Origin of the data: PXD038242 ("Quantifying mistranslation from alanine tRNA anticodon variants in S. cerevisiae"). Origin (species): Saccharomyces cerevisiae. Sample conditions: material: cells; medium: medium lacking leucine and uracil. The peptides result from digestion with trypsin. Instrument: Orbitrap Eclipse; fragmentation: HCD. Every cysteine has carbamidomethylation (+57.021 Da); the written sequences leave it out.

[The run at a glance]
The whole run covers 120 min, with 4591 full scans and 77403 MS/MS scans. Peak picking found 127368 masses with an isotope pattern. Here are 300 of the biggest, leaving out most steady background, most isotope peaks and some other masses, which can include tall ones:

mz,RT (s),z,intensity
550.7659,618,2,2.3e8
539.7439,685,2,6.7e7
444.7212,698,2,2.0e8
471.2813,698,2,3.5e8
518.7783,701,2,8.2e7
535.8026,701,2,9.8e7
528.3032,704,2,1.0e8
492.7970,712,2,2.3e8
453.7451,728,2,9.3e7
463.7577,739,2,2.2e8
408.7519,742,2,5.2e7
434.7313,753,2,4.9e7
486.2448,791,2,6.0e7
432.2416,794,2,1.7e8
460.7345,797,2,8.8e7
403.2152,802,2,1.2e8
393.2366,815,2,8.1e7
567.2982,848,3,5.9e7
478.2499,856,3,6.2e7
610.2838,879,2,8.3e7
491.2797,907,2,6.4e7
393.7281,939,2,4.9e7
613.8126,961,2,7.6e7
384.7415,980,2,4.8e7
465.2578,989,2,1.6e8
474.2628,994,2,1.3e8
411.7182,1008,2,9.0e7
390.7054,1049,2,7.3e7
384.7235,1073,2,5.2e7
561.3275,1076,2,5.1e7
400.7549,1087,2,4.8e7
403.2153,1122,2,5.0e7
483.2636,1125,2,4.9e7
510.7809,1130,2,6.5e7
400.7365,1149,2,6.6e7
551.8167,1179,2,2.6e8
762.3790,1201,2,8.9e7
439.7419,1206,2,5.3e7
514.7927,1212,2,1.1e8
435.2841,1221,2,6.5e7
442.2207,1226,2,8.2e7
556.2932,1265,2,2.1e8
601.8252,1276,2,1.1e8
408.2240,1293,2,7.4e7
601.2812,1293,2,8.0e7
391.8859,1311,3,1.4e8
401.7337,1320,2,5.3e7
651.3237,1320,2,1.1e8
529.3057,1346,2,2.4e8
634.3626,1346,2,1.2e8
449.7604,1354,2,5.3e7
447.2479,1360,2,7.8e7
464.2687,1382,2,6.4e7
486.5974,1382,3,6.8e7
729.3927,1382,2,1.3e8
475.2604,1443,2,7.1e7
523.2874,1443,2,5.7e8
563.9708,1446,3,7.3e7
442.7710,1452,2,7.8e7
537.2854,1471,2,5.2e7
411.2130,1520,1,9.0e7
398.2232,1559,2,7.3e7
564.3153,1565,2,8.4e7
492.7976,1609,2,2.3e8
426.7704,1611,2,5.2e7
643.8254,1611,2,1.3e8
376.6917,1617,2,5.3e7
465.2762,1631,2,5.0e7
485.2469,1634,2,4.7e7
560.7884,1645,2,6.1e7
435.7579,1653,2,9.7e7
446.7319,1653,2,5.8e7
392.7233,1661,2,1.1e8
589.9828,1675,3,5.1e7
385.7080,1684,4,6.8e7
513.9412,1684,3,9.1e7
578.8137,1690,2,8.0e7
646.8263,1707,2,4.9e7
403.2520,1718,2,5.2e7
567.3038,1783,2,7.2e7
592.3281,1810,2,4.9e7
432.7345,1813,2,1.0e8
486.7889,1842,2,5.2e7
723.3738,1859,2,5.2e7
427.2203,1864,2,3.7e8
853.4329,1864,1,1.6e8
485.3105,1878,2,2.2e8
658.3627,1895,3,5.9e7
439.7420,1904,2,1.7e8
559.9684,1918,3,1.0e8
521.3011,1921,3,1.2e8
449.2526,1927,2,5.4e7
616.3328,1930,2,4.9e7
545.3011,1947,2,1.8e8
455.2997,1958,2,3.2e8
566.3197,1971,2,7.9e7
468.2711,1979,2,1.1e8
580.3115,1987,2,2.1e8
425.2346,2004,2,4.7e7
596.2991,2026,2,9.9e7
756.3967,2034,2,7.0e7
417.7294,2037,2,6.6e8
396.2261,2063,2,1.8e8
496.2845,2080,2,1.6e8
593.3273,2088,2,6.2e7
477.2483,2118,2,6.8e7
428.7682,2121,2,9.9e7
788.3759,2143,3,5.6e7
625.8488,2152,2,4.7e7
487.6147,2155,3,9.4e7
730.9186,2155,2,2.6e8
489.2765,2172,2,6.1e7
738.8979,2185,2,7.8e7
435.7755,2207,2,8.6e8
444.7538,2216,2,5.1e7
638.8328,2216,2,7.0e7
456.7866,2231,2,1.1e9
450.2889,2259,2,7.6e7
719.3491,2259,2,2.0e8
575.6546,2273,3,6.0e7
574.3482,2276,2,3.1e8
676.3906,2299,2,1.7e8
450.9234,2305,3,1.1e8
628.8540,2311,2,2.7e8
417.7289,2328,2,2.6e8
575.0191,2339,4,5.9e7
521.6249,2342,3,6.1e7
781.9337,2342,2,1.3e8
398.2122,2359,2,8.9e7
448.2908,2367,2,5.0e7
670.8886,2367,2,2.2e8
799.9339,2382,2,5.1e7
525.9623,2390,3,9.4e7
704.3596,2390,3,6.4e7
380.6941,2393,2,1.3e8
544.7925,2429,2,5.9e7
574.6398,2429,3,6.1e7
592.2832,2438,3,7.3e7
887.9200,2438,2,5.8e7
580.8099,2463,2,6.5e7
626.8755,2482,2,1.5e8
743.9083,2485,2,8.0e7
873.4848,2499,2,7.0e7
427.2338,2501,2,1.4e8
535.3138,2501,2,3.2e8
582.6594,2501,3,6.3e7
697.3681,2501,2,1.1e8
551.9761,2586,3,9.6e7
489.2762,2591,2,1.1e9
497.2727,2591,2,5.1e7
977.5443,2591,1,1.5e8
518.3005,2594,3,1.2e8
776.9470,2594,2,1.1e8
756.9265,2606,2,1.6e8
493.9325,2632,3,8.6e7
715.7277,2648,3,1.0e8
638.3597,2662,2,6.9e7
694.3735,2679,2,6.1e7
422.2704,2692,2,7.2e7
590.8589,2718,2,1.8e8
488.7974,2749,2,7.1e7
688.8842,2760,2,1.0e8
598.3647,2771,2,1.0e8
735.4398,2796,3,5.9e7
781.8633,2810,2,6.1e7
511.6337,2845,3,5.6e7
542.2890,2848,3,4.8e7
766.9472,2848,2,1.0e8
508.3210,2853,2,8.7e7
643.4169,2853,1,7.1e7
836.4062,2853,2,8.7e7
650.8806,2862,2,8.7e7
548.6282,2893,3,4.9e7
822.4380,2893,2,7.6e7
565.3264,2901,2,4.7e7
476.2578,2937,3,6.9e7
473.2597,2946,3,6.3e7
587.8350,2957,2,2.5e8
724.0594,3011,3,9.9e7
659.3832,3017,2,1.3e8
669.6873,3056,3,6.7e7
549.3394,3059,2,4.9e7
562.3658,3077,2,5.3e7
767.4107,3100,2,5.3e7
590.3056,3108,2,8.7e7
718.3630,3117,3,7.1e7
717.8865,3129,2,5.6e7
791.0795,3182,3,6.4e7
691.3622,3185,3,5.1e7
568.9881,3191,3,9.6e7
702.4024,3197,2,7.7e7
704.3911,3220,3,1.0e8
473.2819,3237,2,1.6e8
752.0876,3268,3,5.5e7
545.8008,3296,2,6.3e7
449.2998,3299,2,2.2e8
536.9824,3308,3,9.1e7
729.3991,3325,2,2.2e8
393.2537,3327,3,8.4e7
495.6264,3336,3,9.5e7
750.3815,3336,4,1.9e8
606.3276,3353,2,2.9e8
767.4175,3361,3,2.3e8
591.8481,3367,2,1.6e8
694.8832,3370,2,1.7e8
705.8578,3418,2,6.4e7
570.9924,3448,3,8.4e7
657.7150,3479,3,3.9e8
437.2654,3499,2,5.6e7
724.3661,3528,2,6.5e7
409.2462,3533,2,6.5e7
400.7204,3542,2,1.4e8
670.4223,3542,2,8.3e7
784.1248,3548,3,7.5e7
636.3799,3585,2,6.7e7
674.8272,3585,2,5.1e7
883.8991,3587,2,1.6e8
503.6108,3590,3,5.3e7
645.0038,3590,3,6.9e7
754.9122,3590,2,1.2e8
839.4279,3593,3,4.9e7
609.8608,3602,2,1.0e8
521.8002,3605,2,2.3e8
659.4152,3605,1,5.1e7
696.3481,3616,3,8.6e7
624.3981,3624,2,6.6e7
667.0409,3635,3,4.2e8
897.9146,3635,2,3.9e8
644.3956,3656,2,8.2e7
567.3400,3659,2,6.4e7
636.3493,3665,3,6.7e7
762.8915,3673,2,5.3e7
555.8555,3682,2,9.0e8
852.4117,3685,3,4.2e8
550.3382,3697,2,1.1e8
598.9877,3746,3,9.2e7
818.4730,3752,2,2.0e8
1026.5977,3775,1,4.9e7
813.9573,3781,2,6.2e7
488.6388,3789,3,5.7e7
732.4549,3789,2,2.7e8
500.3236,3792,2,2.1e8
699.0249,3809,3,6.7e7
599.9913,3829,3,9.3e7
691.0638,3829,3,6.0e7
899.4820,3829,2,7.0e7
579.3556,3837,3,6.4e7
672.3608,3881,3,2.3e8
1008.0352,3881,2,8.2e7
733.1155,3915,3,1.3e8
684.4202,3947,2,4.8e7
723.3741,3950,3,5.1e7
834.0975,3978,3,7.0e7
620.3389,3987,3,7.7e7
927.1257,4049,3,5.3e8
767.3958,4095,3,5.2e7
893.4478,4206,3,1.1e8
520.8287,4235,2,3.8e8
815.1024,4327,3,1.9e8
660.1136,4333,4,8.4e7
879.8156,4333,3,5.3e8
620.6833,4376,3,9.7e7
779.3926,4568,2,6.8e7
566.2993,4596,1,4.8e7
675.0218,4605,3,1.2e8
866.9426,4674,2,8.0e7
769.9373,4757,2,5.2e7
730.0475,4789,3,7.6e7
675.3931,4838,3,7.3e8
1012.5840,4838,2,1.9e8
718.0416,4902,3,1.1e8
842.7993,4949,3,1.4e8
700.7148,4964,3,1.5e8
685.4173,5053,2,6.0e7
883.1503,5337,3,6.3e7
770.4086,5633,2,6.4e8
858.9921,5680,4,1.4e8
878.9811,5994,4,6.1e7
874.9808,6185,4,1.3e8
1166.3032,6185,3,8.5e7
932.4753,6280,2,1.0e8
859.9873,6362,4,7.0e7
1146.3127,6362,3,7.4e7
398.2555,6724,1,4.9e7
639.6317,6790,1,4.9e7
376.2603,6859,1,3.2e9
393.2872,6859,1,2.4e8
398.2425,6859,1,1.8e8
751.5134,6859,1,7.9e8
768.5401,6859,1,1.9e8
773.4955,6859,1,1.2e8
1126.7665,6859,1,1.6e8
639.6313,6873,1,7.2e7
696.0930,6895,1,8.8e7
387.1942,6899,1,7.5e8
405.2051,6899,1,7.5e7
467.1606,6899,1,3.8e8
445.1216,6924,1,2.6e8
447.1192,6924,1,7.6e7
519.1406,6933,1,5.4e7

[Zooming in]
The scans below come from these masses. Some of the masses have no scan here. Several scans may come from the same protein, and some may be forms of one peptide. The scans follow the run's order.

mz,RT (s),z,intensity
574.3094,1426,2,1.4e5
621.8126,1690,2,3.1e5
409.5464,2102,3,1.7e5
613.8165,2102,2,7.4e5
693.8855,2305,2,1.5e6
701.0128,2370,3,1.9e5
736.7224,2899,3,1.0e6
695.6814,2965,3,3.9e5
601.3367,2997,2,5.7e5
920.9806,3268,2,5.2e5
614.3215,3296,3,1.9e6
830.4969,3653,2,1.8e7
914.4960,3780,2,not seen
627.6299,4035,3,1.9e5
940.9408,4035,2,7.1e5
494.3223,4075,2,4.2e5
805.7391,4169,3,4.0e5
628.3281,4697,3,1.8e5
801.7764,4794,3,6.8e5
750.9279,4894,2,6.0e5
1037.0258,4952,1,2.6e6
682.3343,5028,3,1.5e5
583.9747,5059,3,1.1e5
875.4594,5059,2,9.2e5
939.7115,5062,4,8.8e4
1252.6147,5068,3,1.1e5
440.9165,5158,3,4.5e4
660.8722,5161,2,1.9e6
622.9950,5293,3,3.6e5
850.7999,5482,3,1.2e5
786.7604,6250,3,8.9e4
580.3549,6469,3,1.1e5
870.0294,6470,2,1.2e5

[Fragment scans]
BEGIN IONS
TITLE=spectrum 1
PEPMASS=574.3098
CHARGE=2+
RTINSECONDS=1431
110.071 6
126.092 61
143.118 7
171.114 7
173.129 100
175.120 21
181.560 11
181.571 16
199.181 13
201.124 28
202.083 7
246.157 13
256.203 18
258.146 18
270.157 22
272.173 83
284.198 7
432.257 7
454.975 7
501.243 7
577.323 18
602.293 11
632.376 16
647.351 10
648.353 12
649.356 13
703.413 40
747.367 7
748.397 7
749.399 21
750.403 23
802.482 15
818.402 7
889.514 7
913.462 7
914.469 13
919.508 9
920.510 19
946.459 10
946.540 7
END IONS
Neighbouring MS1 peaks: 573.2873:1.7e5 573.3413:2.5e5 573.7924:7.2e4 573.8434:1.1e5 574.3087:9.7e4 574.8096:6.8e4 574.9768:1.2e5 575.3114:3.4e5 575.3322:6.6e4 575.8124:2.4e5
Best match: SNGSVASLSK[Acetyl]R
Conf.: almost certain
Source protein: Nucleoporin NUP192 (NUP192, P47054)
Identified fragments: [(126.09, "imm(K(ac)-NH3)"), (143.12, "imm(K(ac))"), (175.12, "y1"), (202.08, "b2"), (432.26, "y3"), (632.38, "y5"), (703.41, "y6"), (802.48, "y7"), (889.51, "y8"), (946.54, "y9")]

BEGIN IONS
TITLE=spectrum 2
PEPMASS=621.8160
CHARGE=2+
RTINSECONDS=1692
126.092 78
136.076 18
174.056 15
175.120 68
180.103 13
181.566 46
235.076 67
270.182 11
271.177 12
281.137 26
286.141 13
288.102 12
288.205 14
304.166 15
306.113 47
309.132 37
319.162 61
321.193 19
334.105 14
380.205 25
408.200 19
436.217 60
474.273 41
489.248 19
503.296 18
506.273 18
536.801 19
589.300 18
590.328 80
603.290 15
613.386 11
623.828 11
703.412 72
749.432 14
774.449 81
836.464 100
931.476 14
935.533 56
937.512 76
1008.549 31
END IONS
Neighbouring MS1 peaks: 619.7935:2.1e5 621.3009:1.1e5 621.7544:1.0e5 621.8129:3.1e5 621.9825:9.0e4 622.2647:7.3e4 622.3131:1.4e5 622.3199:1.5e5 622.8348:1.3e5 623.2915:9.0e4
Best match: M[Oxidation]SAYAISASK[Acetyl]R
Conf.: almost certain
Source protein: Phosphoribosylaminoimidazole carboxylase (ADE2, P21264)
Identified fragments: [(126.09, "imm(K(ac)-NH3)"), (136.08, "imm(Y)"), (175.12, "y1"), (235.08, "b2"), (288.10, "b3-H2O"), (306.11, "b3"), (503.30, "y4"), (589.30, "b6-CH4SO"), (590.33, "y5"), (703.41, "y6"), (774.45, "y7"), (937.51, "y8"), (1008.55, "y9")]

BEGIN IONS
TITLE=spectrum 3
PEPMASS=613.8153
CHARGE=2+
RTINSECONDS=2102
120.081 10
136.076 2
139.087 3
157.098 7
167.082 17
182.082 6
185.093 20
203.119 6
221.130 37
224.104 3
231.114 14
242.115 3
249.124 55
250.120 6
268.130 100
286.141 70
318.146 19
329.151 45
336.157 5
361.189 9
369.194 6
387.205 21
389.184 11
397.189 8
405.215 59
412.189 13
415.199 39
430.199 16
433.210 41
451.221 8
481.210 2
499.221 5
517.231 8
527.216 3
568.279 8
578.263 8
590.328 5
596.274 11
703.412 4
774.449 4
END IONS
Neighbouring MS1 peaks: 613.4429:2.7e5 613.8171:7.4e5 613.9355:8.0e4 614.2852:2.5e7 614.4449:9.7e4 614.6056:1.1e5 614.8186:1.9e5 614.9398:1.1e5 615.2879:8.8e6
Relative to scan 2, this peptide measures about 16.00 Da lighter. The peaks in common include that scan's y5, y6 and y7.
Best match: MSAYAISASK[Acetyl]R
Conf.: highly likely
Source protein: Phosphoribosylaminoimidazole carboxylase (ADE2, P21264)
Identified fragments: [(136.08, "imm(Y)"), (590.33, "y5"), (703.41, "y6"), (774.45, "y7")]

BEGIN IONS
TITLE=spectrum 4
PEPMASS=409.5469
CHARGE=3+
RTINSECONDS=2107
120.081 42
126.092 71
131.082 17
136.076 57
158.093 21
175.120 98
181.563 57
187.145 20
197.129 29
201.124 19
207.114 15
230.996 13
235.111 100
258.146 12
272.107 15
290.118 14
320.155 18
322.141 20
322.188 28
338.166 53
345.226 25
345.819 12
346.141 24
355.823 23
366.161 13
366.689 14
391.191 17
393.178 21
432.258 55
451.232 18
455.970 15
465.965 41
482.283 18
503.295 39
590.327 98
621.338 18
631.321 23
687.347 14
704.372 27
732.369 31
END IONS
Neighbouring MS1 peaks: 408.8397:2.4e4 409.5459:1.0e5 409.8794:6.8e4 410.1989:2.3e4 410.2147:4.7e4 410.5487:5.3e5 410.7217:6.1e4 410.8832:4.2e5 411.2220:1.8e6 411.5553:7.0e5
Against scan 2, this peptide measures about 16.00 Da lighter. Recurring here: that scan's y1, y4 and y5. Shifted by that mass: scan 2's b3 to 290.12.
Best match: MSAYAISASK[Acetyl]R
Conf.: almost certain
Source protein: Phosphoribosylaminoimidazole carboxylase (ADE2, P21264)
Identified fragments: [(126.09, "imm(K(ac)-NH3)"), (136.08, "imm(Y)"), (158.09, "y1-NH3"), (175.12, "y1"), (272.11, "b3-H2O"), (290.12, "b3"), (322.14, "internal SAY"), (345.23, "y2"), (393.18, "internal SAYA"), (432.26, "y3"), (503.30, "y4"), (590.33, "y5")]

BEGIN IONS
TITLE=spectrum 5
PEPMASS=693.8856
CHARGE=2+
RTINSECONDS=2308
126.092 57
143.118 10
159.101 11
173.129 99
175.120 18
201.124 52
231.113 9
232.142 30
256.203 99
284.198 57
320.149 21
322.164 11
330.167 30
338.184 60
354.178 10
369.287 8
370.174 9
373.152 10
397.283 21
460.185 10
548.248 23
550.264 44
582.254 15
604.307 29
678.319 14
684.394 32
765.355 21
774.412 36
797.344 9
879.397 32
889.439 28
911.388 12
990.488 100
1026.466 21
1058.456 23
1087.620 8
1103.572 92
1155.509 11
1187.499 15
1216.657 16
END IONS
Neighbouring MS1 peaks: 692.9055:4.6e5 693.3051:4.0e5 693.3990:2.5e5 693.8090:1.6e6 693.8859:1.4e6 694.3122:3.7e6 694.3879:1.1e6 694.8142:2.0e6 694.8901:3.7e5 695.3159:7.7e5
Best match: K[Acetyl]LITDK[Acetyl]GTVDGR
Conf.: highly likely
Source protein: Nucleoporin NUP192 (NUP192, P47054)
Identified fragments: [(126.09, "imm(K(ac)-NH3)"), (143.12, "a1"), (173.13, "internal TV-CO"), (175.12, "y1"), (201.12, "internal TV"), (232.14, "y2"), (256.20, "a2"), (284.20, "b2"), (330.17, "internal ITD"), (369.29, "a3"), (397.28, "b3"), (604.31, "y6"), (774.41, "y7"), (889.44, "y8"), (990.49, "y9"), (1103.57, "y10"), (1216.66, "y11")]

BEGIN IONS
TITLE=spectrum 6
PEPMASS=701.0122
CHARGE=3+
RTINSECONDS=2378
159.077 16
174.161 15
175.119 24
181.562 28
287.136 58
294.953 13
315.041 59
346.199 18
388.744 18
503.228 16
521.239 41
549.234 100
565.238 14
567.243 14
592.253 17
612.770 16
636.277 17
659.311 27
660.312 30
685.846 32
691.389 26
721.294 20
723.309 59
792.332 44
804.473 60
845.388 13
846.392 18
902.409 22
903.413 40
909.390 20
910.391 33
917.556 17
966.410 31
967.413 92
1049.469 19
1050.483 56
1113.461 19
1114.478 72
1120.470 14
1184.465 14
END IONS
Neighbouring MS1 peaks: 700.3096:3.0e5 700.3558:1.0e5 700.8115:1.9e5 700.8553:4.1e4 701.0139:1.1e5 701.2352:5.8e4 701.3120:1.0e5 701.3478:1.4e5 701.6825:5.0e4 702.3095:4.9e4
Best match: K[Acetyl]VGHINIIASSM[Oxidation]AECEQR
Conf.: highly likely
Source protein: Phosphoribosylaminoimidazole carboxylase (ADE2, P21264)
Identified fragments: [(175.12, "y1"), (346.20, "b6²⁺"), (592.25, "y4"), (691.39, "b6"), (721.29, "y5"), (792.33, "y6"), (804.47, "b7"), (917.56, "b8"), (1120.47, "y10-CH4SO"), (1184.47, "y10")]

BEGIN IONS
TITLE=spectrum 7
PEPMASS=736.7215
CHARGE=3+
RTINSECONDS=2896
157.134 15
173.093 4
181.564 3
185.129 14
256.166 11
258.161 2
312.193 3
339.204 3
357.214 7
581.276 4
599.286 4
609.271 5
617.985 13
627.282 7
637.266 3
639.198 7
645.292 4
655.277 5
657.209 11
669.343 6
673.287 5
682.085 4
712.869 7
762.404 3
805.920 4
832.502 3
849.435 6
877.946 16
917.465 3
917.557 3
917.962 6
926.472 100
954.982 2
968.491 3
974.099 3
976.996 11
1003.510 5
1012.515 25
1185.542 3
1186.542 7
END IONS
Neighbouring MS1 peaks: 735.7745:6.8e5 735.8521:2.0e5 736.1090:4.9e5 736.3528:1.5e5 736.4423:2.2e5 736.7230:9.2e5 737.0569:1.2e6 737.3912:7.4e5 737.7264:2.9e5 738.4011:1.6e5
Best match: ALATPGSSVYLYGK[Acetyl]ESRPNR
Conf.: highly likely
Source protein: Phosphoribosylaminoimidazole carboxylase (ADE2, P21264)
Identified fragments: [(157.13, "a2"), (173.09, "internal AT"), (185.13, "b2"), (256.17, "b3"), (339.20, "b4-H2O"), (357.21, "b4"), (712.87, "y11²⁺"), (762.40, "y12²⁺"), (805.92, "y13²⁺"), (849.44, "y14²⁺"), (877.95, "y15²⁺"), (917.47, "y16-H2O²⁺"), (917.96, "y16-NH3²⁺"), (926.47, "y16²⁺"), (968.49, "y8-NH3"), (977.00, "y17²⁺"), (1003.51, "y18-H2O²⁺"), (1012.52, "y18²⁺")]

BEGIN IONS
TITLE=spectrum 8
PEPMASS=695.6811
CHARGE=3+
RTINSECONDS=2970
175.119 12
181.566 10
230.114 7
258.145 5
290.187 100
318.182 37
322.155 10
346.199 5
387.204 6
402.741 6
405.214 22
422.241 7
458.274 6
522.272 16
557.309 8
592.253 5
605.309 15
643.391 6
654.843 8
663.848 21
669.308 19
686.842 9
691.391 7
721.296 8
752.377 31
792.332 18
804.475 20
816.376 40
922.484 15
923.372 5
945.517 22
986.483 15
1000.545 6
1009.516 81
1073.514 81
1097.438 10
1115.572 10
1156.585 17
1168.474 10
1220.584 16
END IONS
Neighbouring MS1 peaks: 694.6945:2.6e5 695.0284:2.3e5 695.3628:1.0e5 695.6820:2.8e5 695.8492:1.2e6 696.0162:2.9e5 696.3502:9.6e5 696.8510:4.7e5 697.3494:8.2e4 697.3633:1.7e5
Relative to scan 6, this peptide measures about 15.99 Da lighter. Shared peaks include that scan's b6, b6²⁺, b7, y1, y4, y5 and y6. Shifted by that mass: that scan's y10 to 1168.47.
Best match: K[Acetyl]VGHINIIASSMAECEQR
Conf.: highly likely
Source protein: Phosphoribosylaminoimidazole carboxylase (ADE2, P21264)
Identified fragments: [(175.12, "y1"), (346.20, "b6²⁺"), (402.74, "b7²⁺"), (592.25, "y4"), (691.39, "b6"), (721.30, "y5"), (792.33, "y6"), (804.48, "b7"), (923.37, "y7"), (1097.44, "y9"), (1168.47, "y10")]

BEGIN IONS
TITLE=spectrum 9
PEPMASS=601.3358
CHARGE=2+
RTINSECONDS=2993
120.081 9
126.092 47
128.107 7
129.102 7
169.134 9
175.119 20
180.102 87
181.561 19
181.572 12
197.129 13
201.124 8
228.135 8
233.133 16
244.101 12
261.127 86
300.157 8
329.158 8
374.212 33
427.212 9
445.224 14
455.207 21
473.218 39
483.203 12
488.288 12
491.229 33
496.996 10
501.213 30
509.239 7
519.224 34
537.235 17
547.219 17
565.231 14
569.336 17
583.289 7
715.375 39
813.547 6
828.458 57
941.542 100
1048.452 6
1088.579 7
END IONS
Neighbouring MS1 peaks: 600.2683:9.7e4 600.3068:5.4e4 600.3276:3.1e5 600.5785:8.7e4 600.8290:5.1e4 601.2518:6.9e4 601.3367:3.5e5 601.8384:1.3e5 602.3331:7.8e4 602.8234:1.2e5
Best match: IM[Oxidation]ILDPQVTR
Conf.: almost certain
Source protein: Nucleoporin NUP192 (NUP192, P47054)
Identified fragments: [(175.12, "y1"), (197.13, "b2-CH4SO"), (233.13, "a2"), (261.13, "b2"), (374.21, "b3"), (569.34, "prec-CH4SO²⁺"), (715.38, "y6"), (828.46, "y7"), (941.54, "y8"), (1088.58, "y9")]

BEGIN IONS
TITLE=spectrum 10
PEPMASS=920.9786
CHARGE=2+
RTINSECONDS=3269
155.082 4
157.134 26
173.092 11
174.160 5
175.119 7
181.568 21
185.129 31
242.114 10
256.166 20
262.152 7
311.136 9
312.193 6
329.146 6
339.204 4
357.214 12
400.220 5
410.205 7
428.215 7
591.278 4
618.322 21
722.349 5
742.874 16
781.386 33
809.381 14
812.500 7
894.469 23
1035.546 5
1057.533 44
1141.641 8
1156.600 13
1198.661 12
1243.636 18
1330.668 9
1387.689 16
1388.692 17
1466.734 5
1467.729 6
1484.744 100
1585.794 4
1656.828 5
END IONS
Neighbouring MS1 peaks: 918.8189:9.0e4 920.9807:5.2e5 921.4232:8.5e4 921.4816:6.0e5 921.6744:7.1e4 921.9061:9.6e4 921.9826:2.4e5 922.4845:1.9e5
Against scan 7, the neutral mass is about 367.20 Da lighter. Recurring here: that scan's b2, b3 and b4. Shifted by that mass, divided by the ion's charge: that scan's y16²⁺ to 742.87 (y13²⁺ here).
Best match: ALATPGSSVYLYGK[Acetyl]ESR
Conf.: almost certain
Source protein: Phosphoribosylaminoimidazole carboxylase (ADE2, P21264)
Identified fragments: [(155.08, "internal PG"), (157.13, "a2"), (173.09, "internal AT"), (175.12, "y1"), (185.13, "b2"), (242.11, "internal PGS"), (256.17, "b3"), (262.15, "y2"), (329.15, "internal PGSS"), (339.20, "b4-H2O"), (357.21, "b4"), (428.22, "internal PGSSV"), (591.28, "internal PGSSVY"), (618.32, "y5"), (742.87, "y13²⁺"), (781.39, "y6"), (894.47, "y7"), (1057.53, "y8"), (1156.60, "y9"), (1243.64, "y10"), (1330.67, "y11"), (1387.69, "y12"), (1388.69, "y12 13C"), (1466.73, "y13-H2O"), (1467.73, "y13-H2O 13C"), (1484.74, "y13"), (1585.79, "y14"), (1656.83, "y15")]

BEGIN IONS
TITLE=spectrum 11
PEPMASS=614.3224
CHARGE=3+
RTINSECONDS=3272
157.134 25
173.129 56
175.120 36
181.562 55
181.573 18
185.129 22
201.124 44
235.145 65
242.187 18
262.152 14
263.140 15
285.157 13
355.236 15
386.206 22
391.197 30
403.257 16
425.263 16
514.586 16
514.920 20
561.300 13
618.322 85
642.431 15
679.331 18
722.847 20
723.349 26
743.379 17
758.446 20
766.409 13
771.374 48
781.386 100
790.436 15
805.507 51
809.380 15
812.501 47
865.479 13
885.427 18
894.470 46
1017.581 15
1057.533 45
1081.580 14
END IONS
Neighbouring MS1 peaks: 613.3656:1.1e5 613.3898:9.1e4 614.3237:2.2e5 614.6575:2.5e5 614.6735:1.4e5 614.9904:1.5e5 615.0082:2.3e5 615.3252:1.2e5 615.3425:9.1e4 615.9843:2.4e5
The same neutral mass as scan 10, in a different charge state and at about the same time. Shared peaks include that scan's b2, y1, y2, y5, y6, y7 and y8.
Best match: ALATPGSSVYLYGK[Acetyl]ESR
Conf.: almost certain
Source protein: Phosphoribosylaminoimidazole carboxylase (ADE2, P21264)
Identified fragments: [(157.13, "a2"), (175.12, "y1"), (185.13, "b2"), (262.15, "y2"), (391.20, "y3"), (561.30, "y4"), (618.32, "y5"), (766.41, "b9-H2O"), (781.39, "y6"), (894.47, "y7"), (1057.53, "y8")]

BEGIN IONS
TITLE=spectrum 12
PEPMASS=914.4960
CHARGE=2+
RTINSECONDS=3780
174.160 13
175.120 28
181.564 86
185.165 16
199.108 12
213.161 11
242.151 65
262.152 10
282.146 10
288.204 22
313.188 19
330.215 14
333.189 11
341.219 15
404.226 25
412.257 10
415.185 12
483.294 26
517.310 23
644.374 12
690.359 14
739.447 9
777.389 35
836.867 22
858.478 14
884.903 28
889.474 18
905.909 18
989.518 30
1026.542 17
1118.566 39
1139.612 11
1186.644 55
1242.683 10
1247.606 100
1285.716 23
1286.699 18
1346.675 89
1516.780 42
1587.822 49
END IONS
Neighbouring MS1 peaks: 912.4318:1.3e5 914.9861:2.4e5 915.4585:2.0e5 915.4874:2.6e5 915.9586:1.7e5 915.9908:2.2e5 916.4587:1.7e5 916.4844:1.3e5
Best match: VLSDQVGSEK[Acetyl]VLQDLR
Conf.: highly likely
Source protein: Nucleoporin NUP192 (NUP192, P47054)
Identified fragments: [(175.12, "y1"), (185.17, "a2"), (213.16, "b2"), (288.20, "y2"), (644.37, "y5"), (1186.64, "y10"), (1285.72, "y11")]

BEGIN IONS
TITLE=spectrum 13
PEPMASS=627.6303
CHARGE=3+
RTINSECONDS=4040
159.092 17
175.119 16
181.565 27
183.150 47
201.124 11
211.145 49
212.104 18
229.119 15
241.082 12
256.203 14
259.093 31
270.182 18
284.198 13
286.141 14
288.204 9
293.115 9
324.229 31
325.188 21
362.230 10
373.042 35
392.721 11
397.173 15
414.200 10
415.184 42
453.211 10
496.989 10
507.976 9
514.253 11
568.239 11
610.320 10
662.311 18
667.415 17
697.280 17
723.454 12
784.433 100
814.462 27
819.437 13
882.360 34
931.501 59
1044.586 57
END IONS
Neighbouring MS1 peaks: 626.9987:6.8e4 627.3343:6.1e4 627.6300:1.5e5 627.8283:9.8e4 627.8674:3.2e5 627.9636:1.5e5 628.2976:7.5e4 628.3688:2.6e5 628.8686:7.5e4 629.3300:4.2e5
Best match: VELALWDTAGQEDYDR
Conf.: highly likely
Source protein: GTP-binding protein RHO1 (RHO1, P06780)
Identified fragments: [(159.09, "imm(W)"), (175.12, "y1"), (201.12, "a2"), (229.12, "b2"), (453.21, "y3"), (568.24, "y4"), (697.28, "y5"), (882.36, "y7")]

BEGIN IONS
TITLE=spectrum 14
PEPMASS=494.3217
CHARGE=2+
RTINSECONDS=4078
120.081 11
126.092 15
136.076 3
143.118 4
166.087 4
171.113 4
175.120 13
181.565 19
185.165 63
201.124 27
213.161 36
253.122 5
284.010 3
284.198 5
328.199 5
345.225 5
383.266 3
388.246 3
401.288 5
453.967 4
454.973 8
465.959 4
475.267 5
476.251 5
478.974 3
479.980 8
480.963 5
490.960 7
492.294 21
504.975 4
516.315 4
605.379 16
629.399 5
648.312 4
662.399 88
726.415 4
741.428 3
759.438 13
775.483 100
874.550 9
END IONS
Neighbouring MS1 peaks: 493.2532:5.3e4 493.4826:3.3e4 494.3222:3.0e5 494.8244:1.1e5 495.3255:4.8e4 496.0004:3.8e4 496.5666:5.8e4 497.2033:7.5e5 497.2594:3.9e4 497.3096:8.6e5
Best match: LVIGIFK[Acetyl]R
Conf.: almost certain
Source protein: Nucleoporin NUP192 (NUP192, P47054)
Identified fragments: [(120.08, "imm(F)"), (126.09, "imm(K(ac)-NH3)"), (143.12, "imm(K(ac))"), (171.11, "internal IG"), (175.12, "y1"), (185.17, "a2"), (213.16, "b2"), (284.20, "internal IGI"), (328.20, "y2-NH3"), (345.23, "y2"), (383.27, "b4"), (388.25, "y6²⁺"), (475.27, "y3-NH3"), (492.29, "y3"), (605.38, "y4"), (662.40, "y5"), (775.48, "y6"), (874.55, "y7")]

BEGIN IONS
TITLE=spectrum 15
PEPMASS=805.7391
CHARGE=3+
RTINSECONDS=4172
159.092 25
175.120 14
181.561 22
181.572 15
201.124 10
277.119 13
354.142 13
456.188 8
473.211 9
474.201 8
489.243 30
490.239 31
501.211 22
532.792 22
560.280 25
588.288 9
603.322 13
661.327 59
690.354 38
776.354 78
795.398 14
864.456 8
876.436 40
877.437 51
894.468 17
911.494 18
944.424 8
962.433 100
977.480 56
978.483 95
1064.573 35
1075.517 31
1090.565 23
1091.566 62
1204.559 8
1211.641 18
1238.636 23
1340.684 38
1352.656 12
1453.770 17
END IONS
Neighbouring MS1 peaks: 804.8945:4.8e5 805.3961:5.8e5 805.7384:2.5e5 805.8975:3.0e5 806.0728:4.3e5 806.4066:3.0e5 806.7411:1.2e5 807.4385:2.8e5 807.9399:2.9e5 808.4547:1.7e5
Best match: VTINEHTVK[Acetyl]FEIWDTAGQER
Conf.: almost certain
Source protein: Vacuolar protein sorting-associated protein 21 (VPS21, P36017)
Identified fragments: [(159.09, "imm(W)"), (175.12, "y1"), (201.12, "b2"), (277.12, "internal FE"), (473.21, "y8-NH3²⁺"), (474.20, "internal WDTA"), (489.24, "y4"), (532.79, "b9²⁺"), (560.28, "y5"), (661.33, "y6"), (776.35, "y7"), (795.40, "b7"), (877.44, "b8-NH3"), (894.47, "b8"), (944.42, "y8-H2O"), (962.43, "y8"), (1064.57, "b9"), (1075.52, "y9"), (1204.56, "y10"), (1211.64, "b10"), (1340.68, "b11"), (1453.77, "b12")]
Probable second peptide in the scan: EGANFLTWSISNNR, 2+, precursor 804.89. Ions: y4 490.24, y5 603.32, y6 690.35, y7 876.44, y8 977.48, y9 1090.57

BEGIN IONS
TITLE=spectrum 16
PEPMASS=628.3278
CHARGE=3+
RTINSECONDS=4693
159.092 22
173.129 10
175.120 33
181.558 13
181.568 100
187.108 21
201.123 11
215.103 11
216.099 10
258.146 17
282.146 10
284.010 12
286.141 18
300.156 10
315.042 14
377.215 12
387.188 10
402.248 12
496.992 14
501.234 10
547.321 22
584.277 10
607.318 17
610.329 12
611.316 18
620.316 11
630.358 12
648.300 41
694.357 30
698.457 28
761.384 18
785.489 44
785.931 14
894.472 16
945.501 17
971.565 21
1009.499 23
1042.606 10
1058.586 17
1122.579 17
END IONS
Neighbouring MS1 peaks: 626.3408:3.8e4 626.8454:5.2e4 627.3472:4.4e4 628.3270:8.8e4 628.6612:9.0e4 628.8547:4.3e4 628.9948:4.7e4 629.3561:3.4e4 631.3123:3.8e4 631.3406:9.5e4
Best match: SK[Acetyl]ENFILDSLM[Oxidation]K[Acetyl]TTR
Conf.: highly likely
Source protein: Nucleoporin NUP192 (NUP192, P47054)
Identified fragments: [(175.12, "y1"), (258.15, "b2"), (377.22, "y3"), (387.19, "b3"), (501.23, "b4"), (547.32, "y4"), (630.36, "y5-CH4SO"), (648.30, "b5"), (694.36, "y5"), (761.38, "b6"), (894.47, "y7"), (945.50, "y8-CH4SO"), (1009.50, "y8"), (1058.59, "y9-CH4SO"), (1122.58, "y9")]

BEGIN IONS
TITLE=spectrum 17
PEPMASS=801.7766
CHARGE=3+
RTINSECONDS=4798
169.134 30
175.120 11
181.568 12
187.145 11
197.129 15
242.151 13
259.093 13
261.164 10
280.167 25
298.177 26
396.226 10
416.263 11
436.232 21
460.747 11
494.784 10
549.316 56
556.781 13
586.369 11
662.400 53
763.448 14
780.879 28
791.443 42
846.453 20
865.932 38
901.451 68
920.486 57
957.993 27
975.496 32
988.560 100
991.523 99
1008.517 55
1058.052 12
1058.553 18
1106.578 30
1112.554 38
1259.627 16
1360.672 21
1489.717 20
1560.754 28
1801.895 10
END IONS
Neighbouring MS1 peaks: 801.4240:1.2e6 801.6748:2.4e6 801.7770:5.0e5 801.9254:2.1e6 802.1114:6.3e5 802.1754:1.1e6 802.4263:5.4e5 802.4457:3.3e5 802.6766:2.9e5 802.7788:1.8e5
Best match: NAQAALVVYDVTK[Acetyl]PQSFIK[Acetyl]AR
Conf.: less likely
Source protein: Vacuolar protein sorting-associated protein 21 (VPS21, P36017), if the peptide is right
Identified fragments: [(175.12, "y1"), (416.26, "y3"), (494.78, "y8²⁺"), (763.45, "y6"), (988.56, "y8")]

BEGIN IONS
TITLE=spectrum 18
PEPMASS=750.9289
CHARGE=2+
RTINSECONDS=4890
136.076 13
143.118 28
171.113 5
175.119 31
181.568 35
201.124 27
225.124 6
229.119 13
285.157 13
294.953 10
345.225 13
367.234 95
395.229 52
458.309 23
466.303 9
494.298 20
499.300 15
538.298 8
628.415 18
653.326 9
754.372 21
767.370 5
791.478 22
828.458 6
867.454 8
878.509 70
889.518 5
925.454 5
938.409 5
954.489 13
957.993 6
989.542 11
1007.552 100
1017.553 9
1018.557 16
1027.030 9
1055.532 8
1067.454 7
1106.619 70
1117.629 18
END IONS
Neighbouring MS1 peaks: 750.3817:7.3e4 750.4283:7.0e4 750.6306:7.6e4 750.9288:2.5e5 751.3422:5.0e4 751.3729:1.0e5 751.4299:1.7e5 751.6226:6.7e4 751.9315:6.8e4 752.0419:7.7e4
Best match: GINVVETVK[Carbamyl]ETLR
Conf.: less likely
Source protein: Adaptin medium chain homolog APM2 (APM2, P38700), if the peptide is right
Identified fragments: [(143.12, "a2"), (171.11, "b2"), (175.12, "y1"), (285.16, "b3"), (889.52, "y7"), (1018.56, "y8"), (1117.63, "y9")]

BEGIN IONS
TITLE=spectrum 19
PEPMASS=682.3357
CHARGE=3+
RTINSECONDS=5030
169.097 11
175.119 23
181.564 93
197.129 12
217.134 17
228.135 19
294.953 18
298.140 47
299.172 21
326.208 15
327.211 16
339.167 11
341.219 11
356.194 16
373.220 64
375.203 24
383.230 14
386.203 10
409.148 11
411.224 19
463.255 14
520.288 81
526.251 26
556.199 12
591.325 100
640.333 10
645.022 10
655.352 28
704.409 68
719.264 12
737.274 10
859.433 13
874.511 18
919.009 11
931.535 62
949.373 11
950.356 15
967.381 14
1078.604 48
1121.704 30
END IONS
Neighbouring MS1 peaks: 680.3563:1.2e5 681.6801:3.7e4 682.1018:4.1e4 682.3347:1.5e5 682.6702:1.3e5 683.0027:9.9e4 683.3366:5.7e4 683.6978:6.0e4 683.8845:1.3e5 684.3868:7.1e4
Best match: ENNSEYMVFGK[Acetyl]LAFPTR
Conf.: almost certain
Source protein: Nucleoporin NUP192 (NUP192, P47054)
Identified fragments: [(175.12, "y1"), (228.14, "internal GK[Acetyl]"), (341.22, "internal GK[Acetyl]L"), (356.19, "y3-NH3"), (373.22, "y3"), (375.20, "internal FGK[Acetyl]"), (520.29, "y4"), (556.20, "b5-H2O"), (591.33, "y5"), (704.41, "y6"), (719.26, "b6-H2O"), (737.27, "b6"), (874.51, "y7"), (931.54, "y8"), (949.37, "b8-H2O"), (950.36, "b8-NH3"), (967.38, "b8"), (1078.60, "y9")]

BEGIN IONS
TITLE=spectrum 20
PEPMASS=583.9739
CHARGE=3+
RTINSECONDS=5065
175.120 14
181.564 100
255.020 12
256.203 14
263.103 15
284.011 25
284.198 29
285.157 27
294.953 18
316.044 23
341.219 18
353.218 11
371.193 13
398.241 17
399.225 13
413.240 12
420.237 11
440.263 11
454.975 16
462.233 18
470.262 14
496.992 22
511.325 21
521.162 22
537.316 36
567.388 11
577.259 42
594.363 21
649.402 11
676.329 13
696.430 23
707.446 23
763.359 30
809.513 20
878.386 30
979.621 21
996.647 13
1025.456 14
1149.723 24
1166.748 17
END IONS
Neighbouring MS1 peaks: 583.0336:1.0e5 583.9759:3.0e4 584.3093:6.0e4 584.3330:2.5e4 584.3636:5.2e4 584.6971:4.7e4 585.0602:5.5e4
Best match: NK[Acetyl]LLTIFDSVDESAR
Conf.: highly likely
Source protein: Nucleoporin NUP192 (NUP192, P47054)
Identified fragments: [(175.12, "y1"), (285.16, "b2"), (398.24, "b3"), (462.23, "y4"), (511.33, "b4"), (577.26, "y5"), (594.36, "b5-H2O"), (676.33, "y6"), (707.45, "b6-H2O"), (763.36, "y7"), (878.39, "y8"), (1025.46, "y9")]

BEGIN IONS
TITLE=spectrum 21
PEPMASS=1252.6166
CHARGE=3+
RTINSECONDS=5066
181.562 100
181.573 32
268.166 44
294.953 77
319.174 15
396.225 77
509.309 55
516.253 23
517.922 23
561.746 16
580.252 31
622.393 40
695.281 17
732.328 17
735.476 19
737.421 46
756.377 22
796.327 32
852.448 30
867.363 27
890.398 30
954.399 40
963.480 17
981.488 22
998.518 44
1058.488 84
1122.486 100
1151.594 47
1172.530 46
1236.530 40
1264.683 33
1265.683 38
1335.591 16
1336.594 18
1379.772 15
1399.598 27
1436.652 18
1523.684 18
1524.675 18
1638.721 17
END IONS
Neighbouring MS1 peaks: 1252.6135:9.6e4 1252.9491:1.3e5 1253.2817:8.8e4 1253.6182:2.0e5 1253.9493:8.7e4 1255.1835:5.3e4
Best match: LIPK[Acetyl]QLLDDEK[Acetyl]IFSQTTNSTYNPASATDNM[Oxidation]SGR
Conf.: about even
Source protein: Nucleoporin NUP192 (NUP192, P47054), if the peptide is right
Identified fragments: [(319.17, "y3"), (396.23, "internal PK[Acetyl]Q"), (509.31, "internal IPK[Acetyl]Q"), (516.25, "y5-CH4SO"), (561.75, "y11²⁺"), (580.25, "y5"), (622.39, "b5"), (695.28, "y6"), (732.33, "y7-CH4SO"), (735.48, "b6"), (737.42, "b12-NH3²⁺"), (796.33, "y7"), (867.36, "y8"), (890.40, "y9-CH4SO"), (954.40, "y9"), (1058.49, "y11-CH4SO"), (1122.49, "y11"), (1172.53, "y12-CH4SO"), (1236.53, "y12"), (1335.59, "y13-CH4SO"), (1336.59, "y13-CH4SO 13C"), (1399.60, "y13"), (1436.65, "y14-CH4SO"), (1523.68, "y15-CH4SO"), (1524.68, "y15-CH4SO 13C")]

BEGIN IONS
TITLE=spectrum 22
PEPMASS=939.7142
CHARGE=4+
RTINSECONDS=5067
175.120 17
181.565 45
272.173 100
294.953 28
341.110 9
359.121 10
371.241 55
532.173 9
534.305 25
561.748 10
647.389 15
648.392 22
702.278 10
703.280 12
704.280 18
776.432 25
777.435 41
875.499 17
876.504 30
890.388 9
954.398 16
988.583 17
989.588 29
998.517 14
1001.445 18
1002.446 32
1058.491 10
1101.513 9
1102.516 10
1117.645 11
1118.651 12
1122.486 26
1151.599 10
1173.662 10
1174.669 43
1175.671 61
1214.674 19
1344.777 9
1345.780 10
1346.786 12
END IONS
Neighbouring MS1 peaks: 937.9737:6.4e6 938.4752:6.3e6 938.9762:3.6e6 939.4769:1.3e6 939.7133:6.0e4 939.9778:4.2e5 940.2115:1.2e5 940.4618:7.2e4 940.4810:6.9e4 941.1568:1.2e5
Best match: not identified

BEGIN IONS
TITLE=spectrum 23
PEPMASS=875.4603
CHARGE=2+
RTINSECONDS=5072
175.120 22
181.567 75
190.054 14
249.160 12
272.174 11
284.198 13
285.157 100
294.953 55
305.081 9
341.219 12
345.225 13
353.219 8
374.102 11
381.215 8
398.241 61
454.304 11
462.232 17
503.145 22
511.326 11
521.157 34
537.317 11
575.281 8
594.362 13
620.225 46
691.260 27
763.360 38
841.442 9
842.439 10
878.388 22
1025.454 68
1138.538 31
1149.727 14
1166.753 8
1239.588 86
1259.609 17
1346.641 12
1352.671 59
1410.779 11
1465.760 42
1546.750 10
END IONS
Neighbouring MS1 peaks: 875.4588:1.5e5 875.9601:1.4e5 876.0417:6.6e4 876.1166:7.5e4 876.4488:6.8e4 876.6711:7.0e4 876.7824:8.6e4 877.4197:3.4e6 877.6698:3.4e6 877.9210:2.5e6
Same neutral mass as scan 20, at another charge and at about the same time. Shared peaks include scan 20's b2, b3, b4, y1, y4, y7, y8 and y9.
Best match: NK[Acetyl]LLTIFDSVDESAR
Conf.: highly likely
Source protein: Nucleoporin NUP192 (NUP192, P47054)
Identified fragments: [(175.12, "y1"), (284.20, "internal K[Acetyl]L"), (285.16, "b2"), (381.22, "b3-NH3"), (398.24, "b3"), (462.23, "y4"), (511.33, "b4"), (594.36, "b5-H2O"), (763.36, "y7"), (878.39, "y8"), (1025.45, "y9"), (1138.54, "y10"), (1239.59, "y11"), (1352.67, "y12"), (1465.76, "y13")]

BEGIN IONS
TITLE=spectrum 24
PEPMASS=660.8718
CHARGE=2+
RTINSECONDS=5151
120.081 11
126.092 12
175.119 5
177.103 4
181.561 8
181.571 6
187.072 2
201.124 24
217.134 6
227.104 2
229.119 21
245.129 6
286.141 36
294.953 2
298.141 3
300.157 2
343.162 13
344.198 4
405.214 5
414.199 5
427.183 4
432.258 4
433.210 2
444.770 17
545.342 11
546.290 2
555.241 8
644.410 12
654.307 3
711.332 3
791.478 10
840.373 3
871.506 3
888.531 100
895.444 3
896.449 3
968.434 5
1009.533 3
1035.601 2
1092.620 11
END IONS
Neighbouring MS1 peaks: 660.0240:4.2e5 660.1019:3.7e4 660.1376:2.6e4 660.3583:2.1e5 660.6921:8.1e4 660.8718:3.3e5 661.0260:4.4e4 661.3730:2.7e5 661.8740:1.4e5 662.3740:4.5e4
Best match: DLGFPFVLK[Acetyl]SR
Conf.: almost certain
Source protein: Phosphoribosylaminoimidazole carboxylase (ADE2, P21264)
Identified fragments: [(120.08, "imm(F)"), (126.09, "imm(K(ac)-NH3)"), (175.12, "y1"), (201.12, "a2"), (217.13, "internal FP-CO"), (229.12, "b2"), (245.13, "internal FP"), (286.14, "b3"), (344.20, "internal PFV"), (405.21, "a4"), (432.26, "y3"), (433.21, "b4"), (444.77, "y7²⁺"), (545.34, "y4"), (644.41, "y5"), (791.48, "y6"), (871.51, "y7-NH3"), (888.53, "y7"), (1035.60, "y8"), (1092.62, "y9")]

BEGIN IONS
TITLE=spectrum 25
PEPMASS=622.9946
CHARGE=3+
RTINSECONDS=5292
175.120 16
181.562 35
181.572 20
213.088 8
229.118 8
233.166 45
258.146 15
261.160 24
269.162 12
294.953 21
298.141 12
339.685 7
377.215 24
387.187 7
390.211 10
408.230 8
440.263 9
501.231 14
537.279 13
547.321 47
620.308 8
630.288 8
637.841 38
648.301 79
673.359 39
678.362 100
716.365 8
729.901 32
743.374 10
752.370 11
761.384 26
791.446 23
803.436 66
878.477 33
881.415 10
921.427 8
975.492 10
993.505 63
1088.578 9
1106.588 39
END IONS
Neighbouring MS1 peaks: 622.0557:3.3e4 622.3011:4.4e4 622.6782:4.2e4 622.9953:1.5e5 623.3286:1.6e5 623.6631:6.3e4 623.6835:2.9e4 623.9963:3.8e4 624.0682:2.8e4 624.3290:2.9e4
Against scan 16, this peptide measures about 16.00 Da lighter. Recurring here: that scan's b2, b3, b4, b5, b6, y1, y3 and y4. Moved by the same mass: scan 16's y5 to 678.36, y7 to 878.48, y8 to 993.51, y9 to 1106.59.
Best match: SK[Acetyl]ENFILDSLMK[Acetyl]TTR
Conf.: highly likely
Source protein: Nucleoporin NUP192 (NUP192, P47054)
Identified fragments: [(175.12, "y1"), (229.12, "internal LD"), (233.17, "internal FI-CO"), (258.15, "b2"), (261.16, "internal FI"), (339.69, "y5²⁺"), (377.22, "y3"), (387.19, "b3"), (501.23, "b4"), (537.28, "y13³⁺"), (547.32, "y4"), (620.31, "a5"), (630.29, "b5-H2O"), (648.30, "b5"), (678.36, "y5"), (743.37, "b6-H2O"), (761.38, "b6"), (791.45, "y6"), (878.48, "y7"), (975.49, "y8-H2O"), (993.51, "y8"), (1088.58, "y9-H2O"), (1106.59, "y9")]

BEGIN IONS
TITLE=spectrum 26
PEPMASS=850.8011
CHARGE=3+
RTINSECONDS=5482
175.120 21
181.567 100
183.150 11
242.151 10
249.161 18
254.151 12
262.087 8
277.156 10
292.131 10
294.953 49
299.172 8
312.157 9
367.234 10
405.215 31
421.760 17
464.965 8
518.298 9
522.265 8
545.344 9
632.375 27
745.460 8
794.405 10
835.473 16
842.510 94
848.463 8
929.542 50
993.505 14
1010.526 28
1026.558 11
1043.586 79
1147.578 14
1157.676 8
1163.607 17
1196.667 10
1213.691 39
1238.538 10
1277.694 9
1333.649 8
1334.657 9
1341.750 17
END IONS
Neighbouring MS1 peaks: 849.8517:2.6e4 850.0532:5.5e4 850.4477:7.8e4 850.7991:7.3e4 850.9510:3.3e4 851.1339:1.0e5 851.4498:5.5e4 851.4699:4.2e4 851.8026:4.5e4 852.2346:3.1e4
Best match: LYQLFK[Acetyl]TCIQGINSPLSSVALR
Conf.: almost certain
Source protein: Nucleoporin NUP192 (NUP192, P47054)
Identified fragments: [(175.12, "y1"), (242.15, "internal QL"), (249.16, "a2"), (262.09, "internal TC"), (277.16, "b2"), (292.13, "internal YQ"), (299.17, "internal IQG"), (405.22, "b3"), (421.76, "y8²⁺"), (518.30, "b4"), (545.34, "y5"), (632.38, "y6"), (745.46, "y7"), (835.47, "b6"), (842.51, "y8"), (929.54, "y9"), (1026.56, "y10-NH3"), (1043.59, "y10"), (1196.67, "y12-NH3"), (1213.69, "y12"), (1341.75, "y13")]

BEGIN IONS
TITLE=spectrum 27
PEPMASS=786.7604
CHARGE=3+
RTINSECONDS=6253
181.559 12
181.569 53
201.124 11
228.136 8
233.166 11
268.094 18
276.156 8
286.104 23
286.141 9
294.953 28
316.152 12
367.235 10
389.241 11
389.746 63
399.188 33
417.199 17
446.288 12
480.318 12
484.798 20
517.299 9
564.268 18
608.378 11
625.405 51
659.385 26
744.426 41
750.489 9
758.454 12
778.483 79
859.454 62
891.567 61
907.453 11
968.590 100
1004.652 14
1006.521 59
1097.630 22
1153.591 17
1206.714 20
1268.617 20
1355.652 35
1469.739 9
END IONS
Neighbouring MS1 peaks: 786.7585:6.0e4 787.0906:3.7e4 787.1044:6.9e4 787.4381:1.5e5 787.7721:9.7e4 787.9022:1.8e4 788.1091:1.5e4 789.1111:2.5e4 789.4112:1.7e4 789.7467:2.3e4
Best match: [Acetyl]-SSSLFILDENLEPLVSK[Acetyl]NIR
Conf.: highly likely
Source protein: Adaptin medium chain homolog APM2 (APM2, P38700)
Identified fragments: [(286.10, "b3-H2O"), (399.19, "b4-H2O"), (417.20, "b4"), (484.80, "y8²⁺"), (564.27, "b5"), (659.39, "y5"), (758.45, "y6"), (968.59, "y8"), (1097.63, "y9")]

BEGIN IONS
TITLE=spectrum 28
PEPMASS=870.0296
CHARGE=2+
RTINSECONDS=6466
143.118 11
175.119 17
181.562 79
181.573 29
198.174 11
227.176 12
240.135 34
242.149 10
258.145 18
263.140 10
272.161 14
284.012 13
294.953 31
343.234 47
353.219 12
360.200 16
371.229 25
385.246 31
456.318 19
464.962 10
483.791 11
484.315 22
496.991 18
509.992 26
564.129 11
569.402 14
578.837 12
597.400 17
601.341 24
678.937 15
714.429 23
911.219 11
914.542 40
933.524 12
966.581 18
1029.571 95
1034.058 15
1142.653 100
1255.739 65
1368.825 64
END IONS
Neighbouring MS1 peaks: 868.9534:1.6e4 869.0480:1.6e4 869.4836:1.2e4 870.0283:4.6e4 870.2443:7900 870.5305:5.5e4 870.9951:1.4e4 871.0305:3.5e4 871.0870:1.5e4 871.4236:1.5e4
Best match: VTGILLLDSLIQLANR
Conf.: almost certain
Source protein: Nucleoporin NUP192 (NUP192, P47054)
Identified fragments: [(175.12, "y1"), (227.18, "internal IL"), (240.14, "b3-H2O"), (242.15, "internal IQ"), (258.15, "b3"), (272.16, "internal TGI"), (343.23, "a4"), (353.22, "b4-H2O"), (360.20, "y3"), (371.23, "b4"), (385.25, "internal TGIL"), (456.32, "a5"), (484.32, "b5"), (569.40, "a6"), (597.40, "b6"), (601.34, "y5"), (714.43, "y6"), (914.54, "y8"), (1029.57, "y9"), (1142.65, "y10"), (1255.74, "y11"), (1368.83, "y12")]

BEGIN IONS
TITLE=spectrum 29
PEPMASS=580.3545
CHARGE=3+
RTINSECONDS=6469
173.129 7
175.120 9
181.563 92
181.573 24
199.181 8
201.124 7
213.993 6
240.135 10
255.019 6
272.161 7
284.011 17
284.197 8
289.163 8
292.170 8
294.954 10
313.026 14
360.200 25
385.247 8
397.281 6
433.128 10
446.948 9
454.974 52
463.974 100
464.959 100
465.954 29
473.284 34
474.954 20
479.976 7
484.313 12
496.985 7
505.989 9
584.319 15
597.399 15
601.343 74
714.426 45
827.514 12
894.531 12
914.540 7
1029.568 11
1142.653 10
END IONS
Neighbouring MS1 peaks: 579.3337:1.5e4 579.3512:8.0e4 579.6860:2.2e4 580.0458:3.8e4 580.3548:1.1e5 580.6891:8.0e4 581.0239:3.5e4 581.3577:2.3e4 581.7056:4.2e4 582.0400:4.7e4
The same neutral mass as scan 28, at another charge and at about the same time. Shared peaks include scan 28's b6, y1, y3, y5, y6, y8, y9 and y10.
Best match: VTGILLLDSLIQLANR
Conf.: almost certain
Source protein: Nucleoporin NUP192 (NUP192, P47054)
Identified fragments: [(173.13, "a2"), (175.12, "y1"), (201.12, "b2"), (240.14, "b3-H2O"), (272.16, "internal TGI"), (284.20, "internal GIL"), (289.16, "y2"), (360.20, "y3"), (385.25, "internal TGIL"), (397.28, "internal GILL"), (473.28, "y4"), (484.31, "b5"), (584.32, "y5-NH3"), (597.40, "b6"), (601.34, "y5"), (714.43, "y6"), (827.51, "y7"), (894.53, "b9-H2O"), (914.54, "y8"), (1029.57, "y9"), (1142.65, "y10")]

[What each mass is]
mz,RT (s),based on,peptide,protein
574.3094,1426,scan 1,SNGSVASLSK[Acetyl]R,NUP192
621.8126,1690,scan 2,M[Oxidation]SAYAISASK[Acetyl]R,ADE2
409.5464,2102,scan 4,MSAYAISASK[Acetyl]R,ADE2
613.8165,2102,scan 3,MSAYAISASK[Acetyl]R,ADE2
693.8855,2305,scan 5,K[Acetyl]LITDK[Acetyl]GTVDGR,NUP192
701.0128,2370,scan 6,K[Acetyl]VGHINIIASSM[Oxidation]AECEQR,ADE2
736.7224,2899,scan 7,ALATPGSSVYLYGK[Acetyl]ESRPNR,ADE2
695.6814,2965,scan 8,K[Acetyl]VGHINIIASSMAECEQR,ADE2
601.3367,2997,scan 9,IM[Oxidation]ILDPQVTR,NUP192
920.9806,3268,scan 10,ALATPGSSVYLYGK[Acetyl]ESR,ADE2
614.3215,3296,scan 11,ALATPGSSVYLYGK[Acetyl]ESR,ADE2
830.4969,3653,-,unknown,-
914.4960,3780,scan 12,VLSDQVGSEK[Acetyl]VLQDLR,NUP192
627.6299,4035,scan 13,VELALWDTAGQEDYDR,RHO1
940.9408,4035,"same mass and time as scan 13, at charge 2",VELALWDTAGQEDYDR,RHO1
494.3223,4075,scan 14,LVIGIFK[Acetyl]R,NUP192
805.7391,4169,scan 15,VTINEHTVK[Acetyl]FEIWDTAGQER,VPS21
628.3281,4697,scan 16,SK[Acetyl]ENFILDSLM[Oxidation]K[Acetyl]TTR,NUP192
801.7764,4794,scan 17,NAQAALVVYDVTK[Acetyl]PQSFIK[Acetyl]AR (only a guess),"VPS21, if the peptide is right"
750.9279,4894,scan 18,GINVVETVK[Carbamyl]ETLR (only a guess),"APM2, if the peptide is right"
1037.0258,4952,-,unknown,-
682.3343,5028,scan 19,ENNSEYMVFGK[Acetyl]LAFPTR,NUP192
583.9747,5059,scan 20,NK[Acetyl]LLTIFDSVDESAR,NUP192
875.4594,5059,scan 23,NK[Acetyl]LLTIFDSVDESAR,NUP192
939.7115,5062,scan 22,unknown,-
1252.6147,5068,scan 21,LIPK[Acetyl]QLLDDEK[Acetyl]IFSQTTNSTYNPASATDNM[Oxidation]SGR (only a guess),"NUP192, if the peptide is right"
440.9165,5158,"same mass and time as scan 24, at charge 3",DLGFPFVLK[Acetyl]SR,ADE2
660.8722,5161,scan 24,DLGFPFVLK[Acetyl]SR,ADE2
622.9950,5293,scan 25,SK[Acetyl]ENFILDSLMK[Acetyl]TTR,NUP192
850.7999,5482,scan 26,LYQLFK[Acetyl]TCIQGINSPLSSVALR,NUP192
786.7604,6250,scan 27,[Acetyl]-SSSLFILDENLEPLVSK[Acetyl]NIR,APM2
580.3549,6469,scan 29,VTGILLLDSLIQLANR,NUP192
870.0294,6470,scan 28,VTGILLLDSLIQLANR,NUP192

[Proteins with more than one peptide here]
- Scans 1, 5, 9, 12, 14, 16, 19, 20, 23, 25, 26, 28 and 29: 10 peptides of Nucleoporin NUP192 (NUP192, P47054). These scans cover residues 723-739, 952-977, 1109-1118, 1369-1402, 1416-1431, 1454-1484 and 1636-1643 of its 1683 residues. Scan 21 may belong here too.
- Scans 2, 3, 4, 6, 7, 8, 10, 11 and 24: 5 peptides of Phosphoribosylaminoimidazole carboxylase (ADE2, P21264). These scans cover residues 140-150, 338-375 and 446-456 of its 571 residues.